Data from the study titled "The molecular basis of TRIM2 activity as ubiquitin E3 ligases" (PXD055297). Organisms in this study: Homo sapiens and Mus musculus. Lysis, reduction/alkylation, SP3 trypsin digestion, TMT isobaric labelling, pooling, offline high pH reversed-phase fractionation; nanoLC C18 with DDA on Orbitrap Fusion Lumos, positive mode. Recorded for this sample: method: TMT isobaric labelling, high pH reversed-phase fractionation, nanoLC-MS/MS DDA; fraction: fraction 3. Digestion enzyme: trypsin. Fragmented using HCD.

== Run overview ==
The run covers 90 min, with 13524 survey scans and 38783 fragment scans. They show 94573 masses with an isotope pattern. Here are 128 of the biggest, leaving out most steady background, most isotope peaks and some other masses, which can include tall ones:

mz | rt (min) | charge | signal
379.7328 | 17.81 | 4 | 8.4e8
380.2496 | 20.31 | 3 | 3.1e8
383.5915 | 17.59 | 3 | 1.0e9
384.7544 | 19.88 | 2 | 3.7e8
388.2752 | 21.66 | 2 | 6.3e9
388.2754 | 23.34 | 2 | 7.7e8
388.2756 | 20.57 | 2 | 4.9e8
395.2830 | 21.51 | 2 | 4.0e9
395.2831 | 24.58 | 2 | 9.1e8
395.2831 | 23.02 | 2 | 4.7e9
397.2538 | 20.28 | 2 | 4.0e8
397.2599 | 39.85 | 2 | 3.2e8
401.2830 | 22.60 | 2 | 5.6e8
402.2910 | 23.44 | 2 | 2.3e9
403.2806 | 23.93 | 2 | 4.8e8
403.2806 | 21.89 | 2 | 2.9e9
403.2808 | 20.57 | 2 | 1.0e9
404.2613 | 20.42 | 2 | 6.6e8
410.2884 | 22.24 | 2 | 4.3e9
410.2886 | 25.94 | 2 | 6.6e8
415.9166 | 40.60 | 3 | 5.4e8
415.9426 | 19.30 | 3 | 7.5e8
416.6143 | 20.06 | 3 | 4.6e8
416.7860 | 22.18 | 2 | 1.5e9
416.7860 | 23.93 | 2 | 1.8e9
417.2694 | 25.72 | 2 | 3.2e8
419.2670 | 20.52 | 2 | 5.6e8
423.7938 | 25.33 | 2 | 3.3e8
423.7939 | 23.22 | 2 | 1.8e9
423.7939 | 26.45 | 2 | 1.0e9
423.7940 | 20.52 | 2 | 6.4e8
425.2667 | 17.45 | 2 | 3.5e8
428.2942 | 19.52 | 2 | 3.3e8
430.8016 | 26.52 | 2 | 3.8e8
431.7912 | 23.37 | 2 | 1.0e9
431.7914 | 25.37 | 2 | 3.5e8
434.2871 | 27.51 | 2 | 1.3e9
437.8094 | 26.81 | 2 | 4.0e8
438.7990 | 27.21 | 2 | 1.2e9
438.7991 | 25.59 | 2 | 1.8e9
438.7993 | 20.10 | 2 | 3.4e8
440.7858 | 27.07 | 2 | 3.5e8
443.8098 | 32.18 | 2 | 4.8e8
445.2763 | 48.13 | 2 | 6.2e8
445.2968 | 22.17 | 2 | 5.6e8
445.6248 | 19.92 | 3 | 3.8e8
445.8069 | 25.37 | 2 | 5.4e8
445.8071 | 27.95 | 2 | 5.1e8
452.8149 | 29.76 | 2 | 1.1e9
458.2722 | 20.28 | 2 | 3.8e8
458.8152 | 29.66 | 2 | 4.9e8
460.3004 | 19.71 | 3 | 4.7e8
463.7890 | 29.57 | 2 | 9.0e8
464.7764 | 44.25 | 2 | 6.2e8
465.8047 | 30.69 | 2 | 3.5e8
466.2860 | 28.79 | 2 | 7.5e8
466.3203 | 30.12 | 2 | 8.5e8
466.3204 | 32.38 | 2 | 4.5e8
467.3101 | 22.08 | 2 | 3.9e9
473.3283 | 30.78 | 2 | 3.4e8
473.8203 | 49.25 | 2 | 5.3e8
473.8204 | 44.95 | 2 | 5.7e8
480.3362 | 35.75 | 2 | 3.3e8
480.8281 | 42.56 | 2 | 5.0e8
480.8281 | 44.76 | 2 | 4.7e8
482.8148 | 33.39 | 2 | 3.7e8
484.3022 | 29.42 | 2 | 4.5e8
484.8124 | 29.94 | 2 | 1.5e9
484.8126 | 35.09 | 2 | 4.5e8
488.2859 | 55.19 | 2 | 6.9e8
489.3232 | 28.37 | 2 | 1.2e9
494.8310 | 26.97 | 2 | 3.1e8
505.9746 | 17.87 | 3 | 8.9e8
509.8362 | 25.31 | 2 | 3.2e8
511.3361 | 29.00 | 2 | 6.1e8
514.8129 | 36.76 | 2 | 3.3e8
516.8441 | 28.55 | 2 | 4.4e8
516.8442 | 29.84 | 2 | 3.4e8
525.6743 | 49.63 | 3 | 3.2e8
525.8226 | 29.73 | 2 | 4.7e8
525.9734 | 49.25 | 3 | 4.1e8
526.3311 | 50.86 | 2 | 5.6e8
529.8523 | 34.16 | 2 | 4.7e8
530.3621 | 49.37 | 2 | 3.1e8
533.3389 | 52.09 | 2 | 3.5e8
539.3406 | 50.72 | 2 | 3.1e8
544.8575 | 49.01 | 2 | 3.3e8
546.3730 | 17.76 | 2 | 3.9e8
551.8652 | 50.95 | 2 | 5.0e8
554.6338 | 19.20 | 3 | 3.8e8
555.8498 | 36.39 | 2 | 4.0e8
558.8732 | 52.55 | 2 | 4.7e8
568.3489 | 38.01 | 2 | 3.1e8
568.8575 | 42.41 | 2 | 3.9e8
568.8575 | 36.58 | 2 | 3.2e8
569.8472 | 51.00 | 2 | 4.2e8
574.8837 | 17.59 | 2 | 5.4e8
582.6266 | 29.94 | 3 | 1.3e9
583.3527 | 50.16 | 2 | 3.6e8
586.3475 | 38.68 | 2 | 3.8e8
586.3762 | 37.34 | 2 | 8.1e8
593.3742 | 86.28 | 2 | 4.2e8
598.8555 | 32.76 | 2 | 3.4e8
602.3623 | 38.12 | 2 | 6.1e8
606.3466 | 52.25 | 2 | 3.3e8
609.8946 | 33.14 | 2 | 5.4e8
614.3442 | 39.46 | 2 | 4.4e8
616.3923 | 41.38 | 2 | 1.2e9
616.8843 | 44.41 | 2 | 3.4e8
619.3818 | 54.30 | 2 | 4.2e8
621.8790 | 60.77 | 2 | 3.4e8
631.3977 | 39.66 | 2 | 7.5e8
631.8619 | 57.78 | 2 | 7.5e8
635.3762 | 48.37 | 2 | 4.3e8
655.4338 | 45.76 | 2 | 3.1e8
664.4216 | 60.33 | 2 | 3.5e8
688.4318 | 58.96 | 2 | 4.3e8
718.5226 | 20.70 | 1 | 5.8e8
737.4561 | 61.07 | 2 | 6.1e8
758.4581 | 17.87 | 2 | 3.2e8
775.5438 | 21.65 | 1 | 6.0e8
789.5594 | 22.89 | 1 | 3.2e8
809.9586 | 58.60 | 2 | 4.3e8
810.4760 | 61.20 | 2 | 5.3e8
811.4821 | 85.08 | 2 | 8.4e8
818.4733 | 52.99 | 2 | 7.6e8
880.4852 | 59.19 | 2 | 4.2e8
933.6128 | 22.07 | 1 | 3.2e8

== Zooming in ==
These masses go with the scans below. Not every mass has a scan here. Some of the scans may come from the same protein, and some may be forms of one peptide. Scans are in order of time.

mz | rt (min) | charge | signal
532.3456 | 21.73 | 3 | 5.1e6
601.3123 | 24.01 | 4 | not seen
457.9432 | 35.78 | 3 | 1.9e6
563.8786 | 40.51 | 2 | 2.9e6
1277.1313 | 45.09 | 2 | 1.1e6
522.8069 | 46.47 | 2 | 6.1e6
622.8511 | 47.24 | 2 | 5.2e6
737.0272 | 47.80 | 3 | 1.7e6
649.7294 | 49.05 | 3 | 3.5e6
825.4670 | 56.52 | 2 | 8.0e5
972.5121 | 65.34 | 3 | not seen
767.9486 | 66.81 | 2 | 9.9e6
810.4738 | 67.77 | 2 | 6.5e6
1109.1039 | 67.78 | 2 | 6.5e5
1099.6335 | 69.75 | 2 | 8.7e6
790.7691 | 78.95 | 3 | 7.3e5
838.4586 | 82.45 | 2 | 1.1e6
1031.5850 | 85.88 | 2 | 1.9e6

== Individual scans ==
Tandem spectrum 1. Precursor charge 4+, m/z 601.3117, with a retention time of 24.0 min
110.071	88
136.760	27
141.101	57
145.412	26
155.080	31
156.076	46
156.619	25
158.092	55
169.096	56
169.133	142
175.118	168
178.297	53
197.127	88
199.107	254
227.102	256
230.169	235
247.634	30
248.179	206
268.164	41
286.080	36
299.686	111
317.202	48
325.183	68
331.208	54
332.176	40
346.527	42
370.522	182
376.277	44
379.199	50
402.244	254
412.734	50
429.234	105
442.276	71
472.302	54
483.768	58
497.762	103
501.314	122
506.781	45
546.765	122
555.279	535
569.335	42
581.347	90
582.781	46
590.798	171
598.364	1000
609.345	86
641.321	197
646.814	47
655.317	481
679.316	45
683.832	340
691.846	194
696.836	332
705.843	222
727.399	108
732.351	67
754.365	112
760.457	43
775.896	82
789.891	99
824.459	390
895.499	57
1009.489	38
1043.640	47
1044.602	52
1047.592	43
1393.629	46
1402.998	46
Interpretation: (tmt)-SSARPEHDAETPAPEPVAGVR (0.99)
Protein: Phosphatidylinositol glycan anchor biosynthesis, class G (Pigg, D3Z3Y1)
Marked peaks: 110.07: imm. H, 141.10: int(PA-CO), 158.09: y1-NH3, 169.10: int(PA), 169.13: int(PV-CO), 175.12: y1, 197.13: int(PV), 199.11: int(TP), 227.10: int(PE), 230.17: intact tag, 268.16: int(PVA), 299.69: y6^2, 317.20: b1, 325.18: int(PVAG), 331.21: y3, 332.18: b7^3, 370.52: b8^3, 402.24: y4, 412.73: y8^2, 429.23: b6^2, 497.76: b7^2, 501.31: y5, 546.77: b8-NH3^2, 555.28: b8^2, 581.35: y6-NH3, 590.80: b9^2, 598.36: y6, 646.81: b10-NH3^2, 655.32: b10^2, 696.84: b11-H2O^2, 705.84: b11^2, 727.40: y7, 754.37: b12^2, 789.89: b13^2, 824.46: y8, 895.50: y9

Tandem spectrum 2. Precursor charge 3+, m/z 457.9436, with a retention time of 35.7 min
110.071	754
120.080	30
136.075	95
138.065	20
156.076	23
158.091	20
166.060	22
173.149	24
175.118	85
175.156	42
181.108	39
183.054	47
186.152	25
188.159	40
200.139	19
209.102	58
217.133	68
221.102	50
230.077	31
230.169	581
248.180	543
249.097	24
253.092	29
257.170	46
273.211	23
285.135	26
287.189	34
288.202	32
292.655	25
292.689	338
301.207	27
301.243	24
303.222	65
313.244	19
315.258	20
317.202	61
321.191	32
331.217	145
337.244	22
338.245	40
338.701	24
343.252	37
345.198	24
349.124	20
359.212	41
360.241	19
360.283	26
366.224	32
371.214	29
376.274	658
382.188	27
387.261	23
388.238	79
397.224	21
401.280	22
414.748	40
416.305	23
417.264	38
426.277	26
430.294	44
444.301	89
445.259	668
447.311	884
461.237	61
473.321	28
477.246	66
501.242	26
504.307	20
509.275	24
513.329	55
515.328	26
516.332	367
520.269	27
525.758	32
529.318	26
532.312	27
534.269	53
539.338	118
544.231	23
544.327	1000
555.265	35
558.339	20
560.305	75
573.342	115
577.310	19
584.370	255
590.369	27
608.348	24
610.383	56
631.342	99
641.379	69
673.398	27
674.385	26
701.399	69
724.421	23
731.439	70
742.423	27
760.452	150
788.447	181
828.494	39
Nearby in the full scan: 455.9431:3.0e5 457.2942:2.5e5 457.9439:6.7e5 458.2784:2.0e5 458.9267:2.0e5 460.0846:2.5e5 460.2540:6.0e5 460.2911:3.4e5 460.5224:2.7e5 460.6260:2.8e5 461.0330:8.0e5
Interpretation: (tmt)-SAGVPFHAK(tmt) (0.99)
Protein: Negative elongation factor A (Nelfa, Q8BG30)
Marked peaks: 110.07: imm. H, 120.08: imm. F, 181.11: int(HA-CO), 209.10: int(HA), 230.17: intact tag, 285.14: int(FH), 292.69: y3^2, 317.20: b1, 360.24: a2, 366.22: y4^2, 376.27: y1, 382.19: int(PFH), 388.24: b2, 414.75: y5^2, 417.26: a3, 445.26: b3, 447.31: y2, 516.33: a4, 544.33: b4, 584.37: y3, 641.38: b5, 731.44: y4, 760.45: a6, 788.45: b6, 828.49: y5

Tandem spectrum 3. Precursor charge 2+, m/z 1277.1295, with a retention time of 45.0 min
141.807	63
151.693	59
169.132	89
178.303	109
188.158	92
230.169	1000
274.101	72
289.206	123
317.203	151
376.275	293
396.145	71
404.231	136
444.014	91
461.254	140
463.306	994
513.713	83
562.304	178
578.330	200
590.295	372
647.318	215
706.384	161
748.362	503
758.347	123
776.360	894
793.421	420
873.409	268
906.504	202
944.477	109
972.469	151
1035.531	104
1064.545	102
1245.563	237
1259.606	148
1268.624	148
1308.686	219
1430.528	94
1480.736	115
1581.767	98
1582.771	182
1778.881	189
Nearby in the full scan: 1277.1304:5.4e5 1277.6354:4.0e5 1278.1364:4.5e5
Interpretation: (tmt)-SSGEGEPVTGDATTELSQDSK(tmt) (0.99)
Protein: Collagen alpha-1(XII) chain (Col12a1, Q60847)
Marked peaks: 230.17: intact tag, 274.10: int(SGE), 289.21: a1, 317.20: b1, 376.28: y1, 404.23: b2, 461.25: b3, 463.31: y2, 562.30: a4, 578.33: y3, 590.30: b4, 647.32: b5, 706.38: y4, 748.36: a6, 758.35: b6-H2O, 776.36: b6, 793.42: y5, 873.41: b7, 906.50: y6, 972.47: b8, 1035.53: y7, 1245.56: b11, 1268.62: precursor-NH3^2, 1308.69: y10, 1480.74: y12, 1581.77: y13, 1582.77: y13 isotope

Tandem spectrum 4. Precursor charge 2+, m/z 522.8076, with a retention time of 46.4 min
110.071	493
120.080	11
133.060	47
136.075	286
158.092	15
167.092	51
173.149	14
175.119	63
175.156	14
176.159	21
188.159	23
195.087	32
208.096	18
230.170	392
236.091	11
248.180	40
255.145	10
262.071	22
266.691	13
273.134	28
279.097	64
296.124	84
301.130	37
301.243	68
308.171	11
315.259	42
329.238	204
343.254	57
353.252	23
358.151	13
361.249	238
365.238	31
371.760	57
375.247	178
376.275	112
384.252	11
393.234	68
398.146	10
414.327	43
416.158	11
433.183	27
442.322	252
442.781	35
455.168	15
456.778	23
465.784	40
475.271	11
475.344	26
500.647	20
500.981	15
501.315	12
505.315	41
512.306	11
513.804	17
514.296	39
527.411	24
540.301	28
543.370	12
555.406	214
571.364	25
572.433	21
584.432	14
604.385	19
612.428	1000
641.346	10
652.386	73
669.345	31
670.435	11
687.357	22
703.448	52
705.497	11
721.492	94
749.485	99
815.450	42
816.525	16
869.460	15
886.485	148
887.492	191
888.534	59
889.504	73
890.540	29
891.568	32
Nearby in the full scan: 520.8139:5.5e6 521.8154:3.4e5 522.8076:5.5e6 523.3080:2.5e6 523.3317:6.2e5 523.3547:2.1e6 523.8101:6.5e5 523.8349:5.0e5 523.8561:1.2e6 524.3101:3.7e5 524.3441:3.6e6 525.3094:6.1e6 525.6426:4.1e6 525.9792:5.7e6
Interpretation: (tmt)-VILGHYN (0.98)
Protein: Fatty acid CoA ligase Acsl3 (Acsl3, Q9CZW4)
Marked peaks: 110.07: imm. H, 133.06: y1, 136.08: imm. Y, 167.09: int(GH-CO), 195.09: int(GH), 230.17: intact tag, 273.13: int(HY-CO), 279.10: y2-NH3, 296.12: y2, 301.13: int(HY), 301.24: a1, 308.17: int(LGH), 329.24: b1, 358.15: int(GHY), 375.25: b5^2, 414.33: a2, 416.16: y3-NH3, 433.18: y3, 442.32: b2, 456.78: b6^2, 513.80: precursor-H2O^2, 514.30: precursor-NH3^2, 527.41: a3, 555.41: b3, 584.43: a4, 612.43: b4, 721.49: a5, 749.49: b5

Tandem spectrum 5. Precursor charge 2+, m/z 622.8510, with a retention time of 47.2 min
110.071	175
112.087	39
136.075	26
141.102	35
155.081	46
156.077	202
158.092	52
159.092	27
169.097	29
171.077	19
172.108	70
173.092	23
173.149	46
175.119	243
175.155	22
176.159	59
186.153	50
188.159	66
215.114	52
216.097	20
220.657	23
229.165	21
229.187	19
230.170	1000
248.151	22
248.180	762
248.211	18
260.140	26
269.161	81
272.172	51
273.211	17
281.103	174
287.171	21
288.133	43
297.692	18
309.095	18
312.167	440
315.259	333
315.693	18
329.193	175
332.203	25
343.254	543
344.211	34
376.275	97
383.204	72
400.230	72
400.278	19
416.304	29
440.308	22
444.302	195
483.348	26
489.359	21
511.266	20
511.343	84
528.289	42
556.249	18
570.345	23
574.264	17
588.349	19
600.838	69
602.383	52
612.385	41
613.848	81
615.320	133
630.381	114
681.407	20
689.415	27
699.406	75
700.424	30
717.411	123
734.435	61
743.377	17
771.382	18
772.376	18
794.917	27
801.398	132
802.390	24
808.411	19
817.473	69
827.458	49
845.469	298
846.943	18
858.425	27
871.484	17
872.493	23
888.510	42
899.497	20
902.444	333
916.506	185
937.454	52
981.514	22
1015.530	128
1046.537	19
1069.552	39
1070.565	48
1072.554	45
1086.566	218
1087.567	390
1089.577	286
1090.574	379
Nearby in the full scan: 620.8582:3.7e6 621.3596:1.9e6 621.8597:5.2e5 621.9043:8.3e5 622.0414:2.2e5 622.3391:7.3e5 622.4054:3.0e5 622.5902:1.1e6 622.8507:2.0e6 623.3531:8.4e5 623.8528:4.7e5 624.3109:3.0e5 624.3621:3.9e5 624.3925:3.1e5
Interpretation: (tmt)-LTWSQAPGR (0.99)
Protein: Collagen alpha-1(XII) chain (Col12a1, Q60847)
Marked peaks: 112.09: imm. R-NH3, 141.10: int(AP-CO), 155.08: int(PG), 158.09: y1-NH3, 159.09: imm. W, 169.10: int(AP), 175.12: y1, 215.11: y2-NH3, 216.10: int(SQ), 230.17: intact tag, 260.14: int(TW-CO), 288.13: int(TW), 312.17: y3-NH3, 315.26: a1, 329.19: y3, 343.25: b1, 383.20: y4-NH3, 400.23: y4, 416.30: a2, 444.30: b2, 511.27: y5-NH3, 528.29: y5, 602.38: a3, 613.85: precursor-H2O^2, 615.32: y6, 630.38: b3, 689.42: a4, 699.41: b4-H2O, 717.41: b4, 801.40: y7, 817.47: a5, 827.46: b5-H2O, 845.47: b5, 888.51: a6, 902.44: y8, 916.51: b6

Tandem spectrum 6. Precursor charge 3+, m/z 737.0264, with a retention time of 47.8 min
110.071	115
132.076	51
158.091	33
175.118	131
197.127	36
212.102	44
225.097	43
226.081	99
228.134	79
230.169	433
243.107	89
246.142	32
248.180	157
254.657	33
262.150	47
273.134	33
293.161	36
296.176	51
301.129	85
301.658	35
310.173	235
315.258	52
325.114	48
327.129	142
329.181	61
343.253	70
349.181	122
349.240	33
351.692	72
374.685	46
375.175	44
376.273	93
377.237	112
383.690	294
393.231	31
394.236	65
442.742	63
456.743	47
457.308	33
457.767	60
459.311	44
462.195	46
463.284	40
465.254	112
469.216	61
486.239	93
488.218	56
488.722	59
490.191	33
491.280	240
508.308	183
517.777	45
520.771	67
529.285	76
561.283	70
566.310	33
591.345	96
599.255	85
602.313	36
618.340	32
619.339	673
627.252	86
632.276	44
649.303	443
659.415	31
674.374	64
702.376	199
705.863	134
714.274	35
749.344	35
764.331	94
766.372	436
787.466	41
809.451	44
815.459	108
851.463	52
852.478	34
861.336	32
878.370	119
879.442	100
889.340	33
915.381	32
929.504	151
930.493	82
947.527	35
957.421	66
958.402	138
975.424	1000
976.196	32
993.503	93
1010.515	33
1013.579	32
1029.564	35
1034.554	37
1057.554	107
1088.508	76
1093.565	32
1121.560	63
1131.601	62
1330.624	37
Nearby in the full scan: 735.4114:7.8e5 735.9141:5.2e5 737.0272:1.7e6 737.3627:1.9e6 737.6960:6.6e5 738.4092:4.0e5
Interpretation: (tmt)-FNQM(ox)LNQIPNDYHSSR (0.99)
Protein: Collagen alpha-1(XII) chain (Col12a1, Q60847)
Marked peaks: 110.07: imm. H, 158.09: y1-NH3, 175.12: y1, 212.10: int(PN), 225.10: int(HS), 228.13: int(LN), 230.17: intact tag, 243.11: int(NQ), 262.15: y2, 273.13: int(YH-CO), 301.13: int(YH), 327.13: int(PND), 349.18: y3, 349.24: a1, 377.24: b1, 463.28: a2, 469.22: y4-NH3, 486.24: y4, 488.22: y8^2, 488.72: y8^2 isotope, 490.19: int(PNDY), 491.28: b2, 591.35: a3, 602.31: b3-NH3, 619.34: b3, 627.25: int(PNDYH), 632.28: y5-NH3, 649.30: y5, 702.38: b4-CH4SO, 749.34: b4-NH3, 764.33: y6, 766.37: b4, 815.46: b5-CH4SO, 878.37: y7, 929.50: b6-CH4SO, 957.42: y8-H2O, 958.40: y8-NH3, 975.42: y8, 993.50: b6, 1057.55: b7-CH4SO, 1088.51: y9, 1093.57: a7, 1121.56: b7

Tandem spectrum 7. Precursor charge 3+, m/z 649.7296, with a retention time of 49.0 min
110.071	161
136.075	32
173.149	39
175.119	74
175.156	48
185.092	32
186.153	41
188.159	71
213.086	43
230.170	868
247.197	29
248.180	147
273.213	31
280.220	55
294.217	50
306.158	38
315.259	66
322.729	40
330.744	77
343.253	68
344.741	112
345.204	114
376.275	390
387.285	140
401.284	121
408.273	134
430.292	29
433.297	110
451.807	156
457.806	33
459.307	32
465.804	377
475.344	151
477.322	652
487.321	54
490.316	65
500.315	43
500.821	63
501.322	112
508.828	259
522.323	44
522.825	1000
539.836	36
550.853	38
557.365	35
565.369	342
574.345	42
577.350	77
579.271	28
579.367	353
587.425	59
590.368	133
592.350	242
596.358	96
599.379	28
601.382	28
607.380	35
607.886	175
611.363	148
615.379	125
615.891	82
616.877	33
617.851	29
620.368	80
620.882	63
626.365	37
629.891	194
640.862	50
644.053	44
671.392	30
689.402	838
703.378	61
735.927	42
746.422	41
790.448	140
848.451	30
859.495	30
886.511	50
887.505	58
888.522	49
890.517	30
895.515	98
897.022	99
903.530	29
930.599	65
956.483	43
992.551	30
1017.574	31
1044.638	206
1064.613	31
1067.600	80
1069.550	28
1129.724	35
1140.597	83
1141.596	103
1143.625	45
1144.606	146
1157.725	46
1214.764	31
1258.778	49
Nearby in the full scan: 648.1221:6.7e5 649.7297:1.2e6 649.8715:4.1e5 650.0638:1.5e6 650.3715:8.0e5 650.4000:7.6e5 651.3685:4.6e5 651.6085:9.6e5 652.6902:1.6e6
Interpretation: (tmt)-K(tmt)TLENLTPDTK(tmt) (0.99)
Protein: Collagen alpha-1(XII) chain (Col12a1, Q60847)
Marked peaks: 185.09: int(PD-CO), 213.09: int(PD), 230.17: intact tag, 294.22: b1^2, 344.74: b2^2, 345.20: y4^2, 376.28: y1, 401.28: b3^2, 459.31: y2-H2O, 465.80: b4^2, 477.32: y2, 522.83: b5^2, 579.37: b6^2, 587.43: b1, 592.35: y3, 620.88: b7-H2O^2, 629.89: b7^2, 644.05: precursor-NH3^3, 671.39: y4-H2O, 689.40: y4, 735.93: b9^2, 790.45: y5, 886.51: y6-NH3, 903.53: y6, 930.60: b4, 1017.57: y7, 1044.64: b5, 1157.73: b6, 1258.78: b7

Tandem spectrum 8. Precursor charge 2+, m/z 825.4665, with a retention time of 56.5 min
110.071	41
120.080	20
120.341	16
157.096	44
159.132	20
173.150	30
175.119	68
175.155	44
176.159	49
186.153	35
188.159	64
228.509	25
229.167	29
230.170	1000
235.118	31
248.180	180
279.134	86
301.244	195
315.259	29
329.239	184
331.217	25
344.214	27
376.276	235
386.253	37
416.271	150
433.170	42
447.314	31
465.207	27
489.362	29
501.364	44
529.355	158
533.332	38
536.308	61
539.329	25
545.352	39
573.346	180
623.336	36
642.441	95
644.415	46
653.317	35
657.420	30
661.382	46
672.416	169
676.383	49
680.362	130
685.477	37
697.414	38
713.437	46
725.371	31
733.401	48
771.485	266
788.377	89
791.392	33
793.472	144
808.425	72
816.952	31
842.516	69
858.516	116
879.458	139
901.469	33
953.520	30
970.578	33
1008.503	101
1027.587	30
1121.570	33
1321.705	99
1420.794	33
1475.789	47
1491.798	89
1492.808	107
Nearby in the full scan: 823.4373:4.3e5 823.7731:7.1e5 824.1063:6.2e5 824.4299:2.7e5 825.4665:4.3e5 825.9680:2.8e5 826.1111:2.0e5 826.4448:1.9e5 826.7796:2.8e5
Interpretation: (tmt)-VSLLEAQGSC(cam)K(tmt) (0.99)
Protein: Phosphatidylinositol glycan anchor biosynthesis, class G (Pigg, D3Z3Y1)
Marked peaks: 230.17: intact tag, 301.24: a1, 329.24: b1, 376.28: y1, 416.27: b2, 501.36: a3, 529.36: b3, 536.31: y2, 623.34: y3, 642.44: b4, 680.36: y4, 771.49: b5, 791.39: y5-NH3, 808.43: y5, 816.95: precursor-NH3^2, 842.52: b6, 879.46: y6, 970.58: b7, 1008.50: y7, 1027.59: b8, 1121.57: y8, 1321.71: y10

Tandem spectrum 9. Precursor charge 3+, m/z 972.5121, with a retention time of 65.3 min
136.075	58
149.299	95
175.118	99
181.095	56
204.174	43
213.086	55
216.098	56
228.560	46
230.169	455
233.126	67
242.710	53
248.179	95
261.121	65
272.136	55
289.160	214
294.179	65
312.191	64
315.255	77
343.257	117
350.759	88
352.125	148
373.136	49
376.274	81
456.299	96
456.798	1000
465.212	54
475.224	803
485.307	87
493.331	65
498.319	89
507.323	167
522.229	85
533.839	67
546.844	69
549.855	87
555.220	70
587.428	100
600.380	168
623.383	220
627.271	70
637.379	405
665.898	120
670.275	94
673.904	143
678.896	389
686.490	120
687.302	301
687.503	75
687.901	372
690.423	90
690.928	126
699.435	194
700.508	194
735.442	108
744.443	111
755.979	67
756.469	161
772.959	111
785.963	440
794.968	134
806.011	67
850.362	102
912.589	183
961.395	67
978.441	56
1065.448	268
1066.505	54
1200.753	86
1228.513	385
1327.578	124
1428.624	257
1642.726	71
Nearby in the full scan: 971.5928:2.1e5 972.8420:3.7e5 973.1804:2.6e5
Interpretation: (tmt)-LK(tmt)PDTPYTITVYSQYPDGEGGR (0.99)
Protein: Collagen alpha-1(XII) chain (Col12a1, Q60847)
Marked peaks: 136.08: imm. Y, 175.12: y1, 213.09: int(PD), 216.10: int(SQ), 230.17: intact tag, 233.13: int(PY-CO), 261.12: int(PY), 272.14: y3-NH3, 289.16: y3, 315.26: a1, 343.26: b1, 350.76: b2^2, 456.80: b4^2, 475.22: y5, 498.32: b5-H2O^2, 507.32: b5^2, 546.84: b6-H2O^2, 637.38: b7^2, 670.28: y7-NH3, 678.90: b8-H2O^2, 687.30: y7, 687.90: b8^2, 700.51: b2, 735.44: b9-H2O^2, 744.44: b9^2, 785.96: b10-H2O^2, 794.97: b10^2, 850.36: y8, 912.59: b4, 961.40: y9-NH3, 1065.45: y10, 1228.51: y11, 1327.58: y12, 1428.62: y13

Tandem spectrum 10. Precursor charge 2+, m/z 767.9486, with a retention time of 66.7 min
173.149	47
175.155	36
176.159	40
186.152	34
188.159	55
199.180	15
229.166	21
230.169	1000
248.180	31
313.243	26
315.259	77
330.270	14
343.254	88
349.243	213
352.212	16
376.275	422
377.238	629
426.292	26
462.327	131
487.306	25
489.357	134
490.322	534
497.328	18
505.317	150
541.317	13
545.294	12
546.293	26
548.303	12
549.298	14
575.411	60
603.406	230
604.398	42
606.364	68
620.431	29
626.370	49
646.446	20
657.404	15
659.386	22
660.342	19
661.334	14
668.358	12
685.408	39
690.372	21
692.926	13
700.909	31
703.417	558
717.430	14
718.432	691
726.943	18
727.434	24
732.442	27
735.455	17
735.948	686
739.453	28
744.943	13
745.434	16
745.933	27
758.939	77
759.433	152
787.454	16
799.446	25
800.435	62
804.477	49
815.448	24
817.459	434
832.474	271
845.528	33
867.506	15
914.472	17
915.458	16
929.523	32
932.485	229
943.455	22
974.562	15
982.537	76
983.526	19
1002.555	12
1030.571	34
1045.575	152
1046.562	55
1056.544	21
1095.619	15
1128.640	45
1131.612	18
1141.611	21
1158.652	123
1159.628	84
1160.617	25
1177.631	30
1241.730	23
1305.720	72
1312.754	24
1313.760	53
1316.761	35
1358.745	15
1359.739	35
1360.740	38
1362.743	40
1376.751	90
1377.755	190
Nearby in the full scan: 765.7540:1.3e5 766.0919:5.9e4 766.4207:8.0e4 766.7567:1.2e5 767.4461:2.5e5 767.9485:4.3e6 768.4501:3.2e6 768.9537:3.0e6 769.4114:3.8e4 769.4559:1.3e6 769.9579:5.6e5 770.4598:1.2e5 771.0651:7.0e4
Interpretation: (tmt)-FLIDNPTEK(tmt) (0.99)
Protein: Cleavage and polyadenylation specificity factor subunit 2 (Cpsf2, O35218)
Marked peaks: 230.17: intact tag, 349.24: a1, 352.21: y4^2, 376.28: y1, 377.24: b1, 462.33: a2, 487.31: y2-H2O, 490.32: b2, 505.32: y2, 575.41: a3, 603.41: b3, 606.36: y3, 685.41: y4-H2O, 703.42: y4, 718.43: b4, 758.94: precursor-H2O^2, 759.43: precursor-NH3^2, 799.45: y5-H2O, 800.44: y5-NH3, 804.48: a5, 815.45: b5-NH3, 817.46: y5, 832.47: b5, 914.47: y6-H2O, 915.46: y6-NH3, 929.52: b6, 932.49: y6, 1030.57: b7, 1045.58: y7, 1141.61: b8-H2O, 1158.65: y8

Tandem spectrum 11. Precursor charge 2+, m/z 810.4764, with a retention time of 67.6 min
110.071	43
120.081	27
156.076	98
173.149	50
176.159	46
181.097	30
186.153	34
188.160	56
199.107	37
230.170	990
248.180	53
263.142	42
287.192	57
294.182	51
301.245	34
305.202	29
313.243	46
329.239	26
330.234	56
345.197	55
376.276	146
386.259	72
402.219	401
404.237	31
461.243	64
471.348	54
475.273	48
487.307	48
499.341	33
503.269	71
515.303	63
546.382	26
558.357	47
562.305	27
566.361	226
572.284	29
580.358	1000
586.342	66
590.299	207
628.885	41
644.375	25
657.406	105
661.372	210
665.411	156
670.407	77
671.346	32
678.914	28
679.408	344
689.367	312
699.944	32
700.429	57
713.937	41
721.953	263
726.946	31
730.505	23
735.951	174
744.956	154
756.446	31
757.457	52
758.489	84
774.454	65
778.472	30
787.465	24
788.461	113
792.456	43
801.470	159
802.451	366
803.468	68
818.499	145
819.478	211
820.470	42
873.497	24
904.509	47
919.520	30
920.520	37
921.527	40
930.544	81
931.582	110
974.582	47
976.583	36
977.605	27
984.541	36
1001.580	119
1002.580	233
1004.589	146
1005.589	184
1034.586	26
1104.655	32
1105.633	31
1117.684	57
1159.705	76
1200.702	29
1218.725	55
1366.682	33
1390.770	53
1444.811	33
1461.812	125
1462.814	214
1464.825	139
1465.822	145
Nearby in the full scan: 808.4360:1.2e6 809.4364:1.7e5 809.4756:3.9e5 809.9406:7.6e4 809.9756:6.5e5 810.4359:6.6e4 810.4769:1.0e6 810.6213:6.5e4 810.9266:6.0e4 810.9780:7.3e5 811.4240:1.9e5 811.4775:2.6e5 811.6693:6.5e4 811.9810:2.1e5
Interpretation: (tmt)-GDTSVLK(tmt)PTLM (0.99)
Protein: Fatty acid CoA ligase Acsl3 (Acsl3, Q9CZW4)
Marked peaks: 230.17: intact tag, 263.14: y2, 287.19: b1, 402.22: b2, 461.24: y4, 475.27: a3, 503.27: b3, 562.31: a4, 572.28: b4-H2O, 580.36: b7^2, 590.30: b4, 628.89: b8^2, 661.37: a5, 670.41: b9-H2O^2, 679.41: b9^2, 689.37: b5, 726.95: b10-H2O^2, 735.95: b10^2, 774.45: a6, 801.47: precursor-H2O^2, 802.45: b6, 818.50: y5, 931.58: y6, 1117.68: y8, 1159.71: b7, 1218.73: y9

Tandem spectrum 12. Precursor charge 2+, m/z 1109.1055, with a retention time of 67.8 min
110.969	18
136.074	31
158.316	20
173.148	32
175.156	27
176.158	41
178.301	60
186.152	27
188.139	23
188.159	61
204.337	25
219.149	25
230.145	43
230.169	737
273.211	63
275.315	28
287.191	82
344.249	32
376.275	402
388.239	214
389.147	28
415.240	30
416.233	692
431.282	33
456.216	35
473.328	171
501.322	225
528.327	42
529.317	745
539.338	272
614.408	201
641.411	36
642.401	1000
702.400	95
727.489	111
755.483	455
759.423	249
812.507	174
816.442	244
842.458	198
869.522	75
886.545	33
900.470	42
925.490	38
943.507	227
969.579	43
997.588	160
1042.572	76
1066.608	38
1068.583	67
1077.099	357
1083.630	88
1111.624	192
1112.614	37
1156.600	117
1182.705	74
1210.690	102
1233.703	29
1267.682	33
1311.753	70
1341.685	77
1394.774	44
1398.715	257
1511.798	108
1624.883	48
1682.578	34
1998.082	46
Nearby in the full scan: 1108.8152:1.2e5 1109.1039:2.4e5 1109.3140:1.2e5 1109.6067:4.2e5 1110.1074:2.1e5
Interpretation: (tmt)-GEILIGGQNVTM(ox)GYYK(tmt) (0.99)
Protein: Fatty acid CoA ligase Acsl3 (Acsl3, Q9CZW4)
Marked peaks: 136.07: imm. Y, 230.17: intact tag, 287.19: b1, 376.28: y1, 388.24: a2, 416.23: b2, 501.32: a3, 529.32: b3, 539.34: y2, 614.41: a4, 642.40: b4, 702.40: y3, 727.49: a5, 755.48: b5, 759.42: y4, 812.51: b6, 842.46: y5-CH4SO, 869.52: b7, 943.51: y6-CH4SO, 997.59: b8, 1042.57: y7-CH4SO, 1077.10: precursor-CH4SO^2, 1083.63: a9, 1111.62: b9, 1182.71: a10, 1210.69: b10, 1311.75: b11, 1394.77: b12-CH4SO, 1398.72: y11-CH4SO, 1511.80: y12-CH4SO, 1624.88: y13-CH4SO

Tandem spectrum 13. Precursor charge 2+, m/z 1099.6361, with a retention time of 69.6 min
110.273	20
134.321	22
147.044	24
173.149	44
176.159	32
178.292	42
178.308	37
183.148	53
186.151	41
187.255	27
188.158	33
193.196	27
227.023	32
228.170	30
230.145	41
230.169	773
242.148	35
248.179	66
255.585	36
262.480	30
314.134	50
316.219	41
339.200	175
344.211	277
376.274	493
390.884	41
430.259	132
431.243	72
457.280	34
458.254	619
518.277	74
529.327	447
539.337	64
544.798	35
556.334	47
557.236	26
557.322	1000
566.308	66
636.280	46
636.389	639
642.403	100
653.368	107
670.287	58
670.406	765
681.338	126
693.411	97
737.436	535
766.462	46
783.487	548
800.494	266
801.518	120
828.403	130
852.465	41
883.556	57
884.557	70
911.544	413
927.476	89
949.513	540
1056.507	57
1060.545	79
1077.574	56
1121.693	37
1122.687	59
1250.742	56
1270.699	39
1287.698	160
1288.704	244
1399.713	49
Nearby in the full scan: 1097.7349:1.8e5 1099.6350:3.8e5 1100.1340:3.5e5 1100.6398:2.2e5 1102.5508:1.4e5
Interpretation: (tmt)-NNVILQPLQPDTPYK(tmt) (0.99)
Protein: Collagen alpha-1(XII) chain (Col12a1, Q60847)
Marked peaks: 230.17: intact tag, 242.15: int(LQ), 314.13: int(PDT), 316.22: a1, 339.20: int(LQP), 344.21: b1, 376.27: y1, 430.26: a2, 458.25: b2, 529.33: a3, 539.34: y2, 557.32: b3, 636.39: y3, 670.41: b4, 737.44: y4, 766.46: b5-NH3, 783.49: b5, 852.47: y5, 883.56: a6, 911.54: b6, 949.51: y6, 1060.55: y7-NH3, 1077.57: y7, 1121.69: b8, 1287.70: y9, 1288.70: y9 isotope

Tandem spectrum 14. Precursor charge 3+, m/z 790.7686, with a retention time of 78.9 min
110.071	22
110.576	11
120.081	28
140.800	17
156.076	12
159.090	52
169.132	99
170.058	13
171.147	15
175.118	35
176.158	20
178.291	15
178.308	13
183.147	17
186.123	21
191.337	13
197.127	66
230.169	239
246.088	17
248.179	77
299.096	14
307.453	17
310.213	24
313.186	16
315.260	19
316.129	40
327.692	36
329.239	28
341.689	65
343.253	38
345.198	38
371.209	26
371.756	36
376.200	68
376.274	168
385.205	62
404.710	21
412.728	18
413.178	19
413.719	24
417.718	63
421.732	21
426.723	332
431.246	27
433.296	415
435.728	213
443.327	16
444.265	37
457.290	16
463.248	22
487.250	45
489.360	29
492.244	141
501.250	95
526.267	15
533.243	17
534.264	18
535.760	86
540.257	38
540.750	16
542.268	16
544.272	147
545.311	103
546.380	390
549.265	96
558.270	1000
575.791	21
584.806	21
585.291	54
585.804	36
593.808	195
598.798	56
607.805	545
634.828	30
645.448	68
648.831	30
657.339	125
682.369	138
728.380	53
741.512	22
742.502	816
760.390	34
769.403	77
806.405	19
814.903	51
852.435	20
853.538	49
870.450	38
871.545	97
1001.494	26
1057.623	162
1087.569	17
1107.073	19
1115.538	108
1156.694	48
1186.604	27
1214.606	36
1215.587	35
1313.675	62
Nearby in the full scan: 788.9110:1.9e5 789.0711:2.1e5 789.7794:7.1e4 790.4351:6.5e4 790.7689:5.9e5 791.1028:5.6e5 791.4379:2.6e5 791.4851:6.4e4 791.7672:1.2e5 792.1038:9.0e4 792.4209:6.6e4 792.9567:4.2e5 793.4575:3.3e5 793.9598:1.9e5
Interpretation: (tmt)-DVTHSTMNVVWEPVLGK(tmt) (0.99)
Protein: Collagen alpha-1(XII) chain (Col12a1, Q60847)
Marked peaks: 110.07: imm. H, 159.09: imm. W, 169.13: int(PV-CO), 197.13: int(PV), 230.17: intact tag, 310.21: int(PVL), 313.19: int(NVV), 316.13: int(WE), 341.69: b4^2, 345.20: b1, 371.76: y5^2, 376.20: b5-H2O^2, 376.27: y1, 385.21: b5^2, 426.72: b6-H2O^2, 433.30: y2, 435.73: b6^2, 444.27: b2, 492.24: b7-H2O^2, 501.25: b7^2, 545.31: b3, 546.38: y3, 549.27: b8-H2O^2, 558.27: b8^2, 598.80: b9-H2O^2, 607.81: b9^2, 645.45: y4, 648.83: b10-NH3^2, 657.34: b10^2, 682.37: b4, 742.50: y5, 769.40: b5, 814.90: b12^2, 852.44: b6-H2O, 853.54: y6-H2O, 870.45: b6, 871.55: y6, 1001.49: b7, 1057.62: y7, 1115.54: b8, 1156.69: y8, 1186.60: a9, 1214.61: b9, 1313.68: b10

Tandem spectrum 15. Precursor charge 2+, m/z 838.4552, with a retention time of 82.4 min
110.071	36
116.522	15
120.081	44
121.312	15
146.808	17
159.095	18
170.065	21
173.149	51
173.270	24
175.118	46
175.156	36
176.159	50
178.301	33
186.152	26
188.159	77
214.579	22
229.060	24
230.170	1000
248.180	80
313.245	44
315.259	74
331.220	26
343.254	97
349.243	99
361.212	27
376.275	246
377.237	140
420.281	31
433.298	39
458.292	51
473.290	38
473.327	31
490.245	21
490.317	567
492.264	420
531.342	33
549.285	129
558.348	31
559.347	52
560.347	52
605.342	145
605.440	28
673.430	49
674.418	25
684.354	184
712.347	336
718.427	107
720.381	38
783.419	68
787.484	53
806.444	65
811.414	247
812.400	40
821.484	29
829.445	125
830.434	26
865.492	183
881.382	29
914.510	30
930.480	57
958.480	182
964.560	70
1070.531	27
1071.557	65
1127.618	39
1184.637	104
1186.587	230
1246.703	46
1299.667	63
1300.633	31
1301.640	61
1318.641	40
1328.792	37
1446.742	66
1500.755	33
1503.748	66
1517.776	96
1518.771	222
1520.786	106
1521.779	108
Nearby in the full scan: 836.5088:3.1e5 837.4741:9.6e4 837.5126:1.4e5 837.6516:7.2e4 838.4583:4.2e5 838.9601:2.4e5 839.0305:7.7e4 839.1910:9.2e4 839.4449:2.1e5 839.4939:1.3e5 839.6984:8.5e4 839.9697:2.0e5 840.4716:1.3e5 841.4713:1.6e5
Interpretation: (tmt)-FDGYVFLDNK(tmt) (0.99)
Protein: UPF3 regulator of nonsense transcripts homolog B (yeast) (Upf3b, Q3ULL6)
Marked peaks: 120.08: imm. F, 230.17: intact tag, 349.24: a1, 376.28: y1, 377.24: b1, 473.29: y2-NH3, 490.32: y2, 492.26: b2, 549.29: b3, 605.34: y3, 684.35: a4, 712.35: b4, 718.43: y4, 783.42: a5, 811.41: b5, 829.45: precursor-H2O^2, 865.49: y5, 958.48: b6, 964.56: y6, 1071.56: b7, 1127.62: y7, 1184.64: y8, 1186.59: b8, 1299.67: y9, 1300.63: b9

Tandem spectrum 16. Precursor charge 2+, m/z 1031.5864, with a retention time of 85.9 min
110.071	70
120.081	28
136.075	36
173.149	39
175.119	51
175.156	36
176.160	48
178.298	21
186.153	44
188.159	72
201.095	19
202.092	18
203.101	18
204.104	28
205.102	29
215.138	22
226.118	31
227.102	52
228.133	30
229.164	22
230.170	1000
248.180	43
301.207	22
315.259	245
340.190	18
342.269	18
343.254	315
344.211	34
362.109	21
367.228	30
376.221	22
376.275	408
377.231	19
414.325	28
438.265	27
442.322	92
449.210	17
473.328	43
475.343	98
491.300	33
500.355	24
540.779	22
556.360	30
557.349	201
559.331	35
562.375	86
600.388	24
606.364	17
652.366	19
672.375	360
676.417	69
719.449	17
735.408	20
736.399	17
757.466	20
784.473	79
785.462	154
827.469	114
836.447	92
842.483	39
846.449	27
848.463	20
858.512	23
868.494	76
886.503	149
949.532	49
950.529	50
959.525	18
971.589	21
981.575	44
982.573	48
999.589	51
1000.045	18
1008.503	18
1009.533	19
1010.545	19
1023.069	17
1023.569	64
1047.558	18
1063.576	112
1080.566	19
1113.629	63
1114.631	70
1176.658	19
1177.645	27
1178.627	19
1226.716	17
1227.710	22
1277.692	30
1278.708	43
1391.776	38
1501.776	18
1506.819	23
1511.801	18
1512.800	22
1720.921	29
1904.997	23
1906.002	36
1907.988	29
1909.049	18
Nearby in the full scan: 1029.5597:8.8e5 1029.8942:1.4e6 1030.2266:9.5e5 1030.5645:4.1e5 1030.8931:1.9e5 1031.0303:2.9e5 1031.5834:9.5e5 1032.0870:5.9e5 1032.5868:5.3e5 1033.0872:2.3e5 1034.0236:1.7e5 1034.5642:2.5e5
Interpretation: (tmt)-IVDDLTINLC(cam)NSVK(tmt) (0.99)
Protein: Collagen alpha-1(XII) chain (Col12a1, Q60847)
Marked peaks: 215.14: int(LT), 228.13: int(IN), 230.17: intact tag, 315.26: a1, 343.25: b1, 362.11: int(C(cam)NS), 376.28: y1, 414.33: a2, 442.32: b2, 475.34: y2, 557.35: b3, 562.38: y3, 672.38: b4, 676.42: y4, 757.47: a5, 785.46: b5, 836.45: y5, 858.51: a6, 868.49: b6-H2O, 886.50: b6, 949.53: y6, 950.53: y6 isotope, 971.59: a7, 981.58: b7-H2O, 982.57: b7-H2O isotope, 999.59: b7, 1023.07: precursor-NH3^2, 1063.58: y7, 1113.63: b8, 1114.63: b8 isotope, 1176.66: y8, 1226.72: b9, 1227.71: b9 isotope
Likely interfering peptide: (tmt)-NVLLDPQLVPGGGASEM(ox)AVAHALTEK(tmt)/3 at m/z 1031.23, with 556.36: b3, 606.36: y3, 719.45: y4, 784.47: b5

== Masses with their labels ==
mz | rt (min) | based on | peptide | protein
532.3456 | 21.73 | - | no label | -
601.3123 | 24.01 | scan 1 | (tmt)-SSARPEHDAETPAPEPVAGVR | Pigg
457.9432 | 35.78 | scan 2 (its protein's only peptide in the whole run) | (tmt)-SAGVPFHAK(tmt) | Nelfa (rests on one peptide)
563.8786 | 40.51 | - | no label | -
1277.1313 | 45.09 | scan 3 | (tmt)-SSGEGEPVTGDATTELSQDSK(tmt) | Col12a1
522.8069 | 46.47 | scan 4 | (tmt)-VILGHYN | Acsl3
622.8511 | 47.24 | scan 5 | (tmt)-LTWSQAPGR | Col12a1
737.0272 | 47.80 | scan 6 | (tmt)-FNQM(ox)LNQIPNDYHSSR | Col12a1
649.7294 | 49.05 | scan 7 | (tmt)-K(tmt)TLENLTPDTK(tmt) | Col12a1
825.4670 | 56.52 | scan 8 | (tmt)-VSLLEAQGSC(cam)K(tmt) | Pigg
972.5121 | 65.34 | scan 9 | (tmt)-LK(tmt)PDTPYTITVYSQYPDGEGGR | Col12a1
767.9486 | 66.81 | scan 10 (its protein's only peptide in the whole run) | (tmt)-FLIDNPTEK(tmt) | Cpsf2 (rests on one peptide)
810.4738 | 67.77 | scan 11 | (tmt)-GDTSVLK(tmt)PTLM | Acsl3
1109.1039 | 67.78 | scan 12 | (tmt)-GEILIGGQNVTM(ox)GYYK(tmt) | Acsl3
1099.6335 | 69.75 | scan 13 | (tmt)-NNVILQPLQPDTPYK(tmt) | Col12a1
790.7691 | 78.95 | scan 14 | (tmt)-DVTHSTMNVVWEPVLGK(tmt) | Col12a1
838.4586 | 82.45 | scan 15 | (tmt)-FDGYVFLDNK(tmt) | Upf3b
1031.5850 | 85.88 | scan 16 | (tmt)-IVDDLTINLC(cam)NSVK(tmt) | Col12a1

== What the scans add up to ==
- Scans 1 and 8: 2 peptides of Phosphatidylinositol glycan anchor biosynthesis, class G (Pigg, D3Z3Y1). These scans cover residues 34-54 and 641-651 of its 983 residues.
- Scans 3, 5, 6, 7, 9, 13, 14 and 16: 8 peptides of Collagen alpha-1(XII) chain (Col12a1, Q60847). These scans cover residues 741-749, 777-787, 980-1000, 1367-1380, 1576-1592, 1815-1836, 2080-2094 and 2925-2940 of its 3120 residues.
- Scans 4, 11 and 12: 3 peptides of Fatty acid CoA ligase Acsl3 (Acsl3, Q9CZW4). These scans cover residues 127-133, 370-380 and 526-541 of its 720 residues.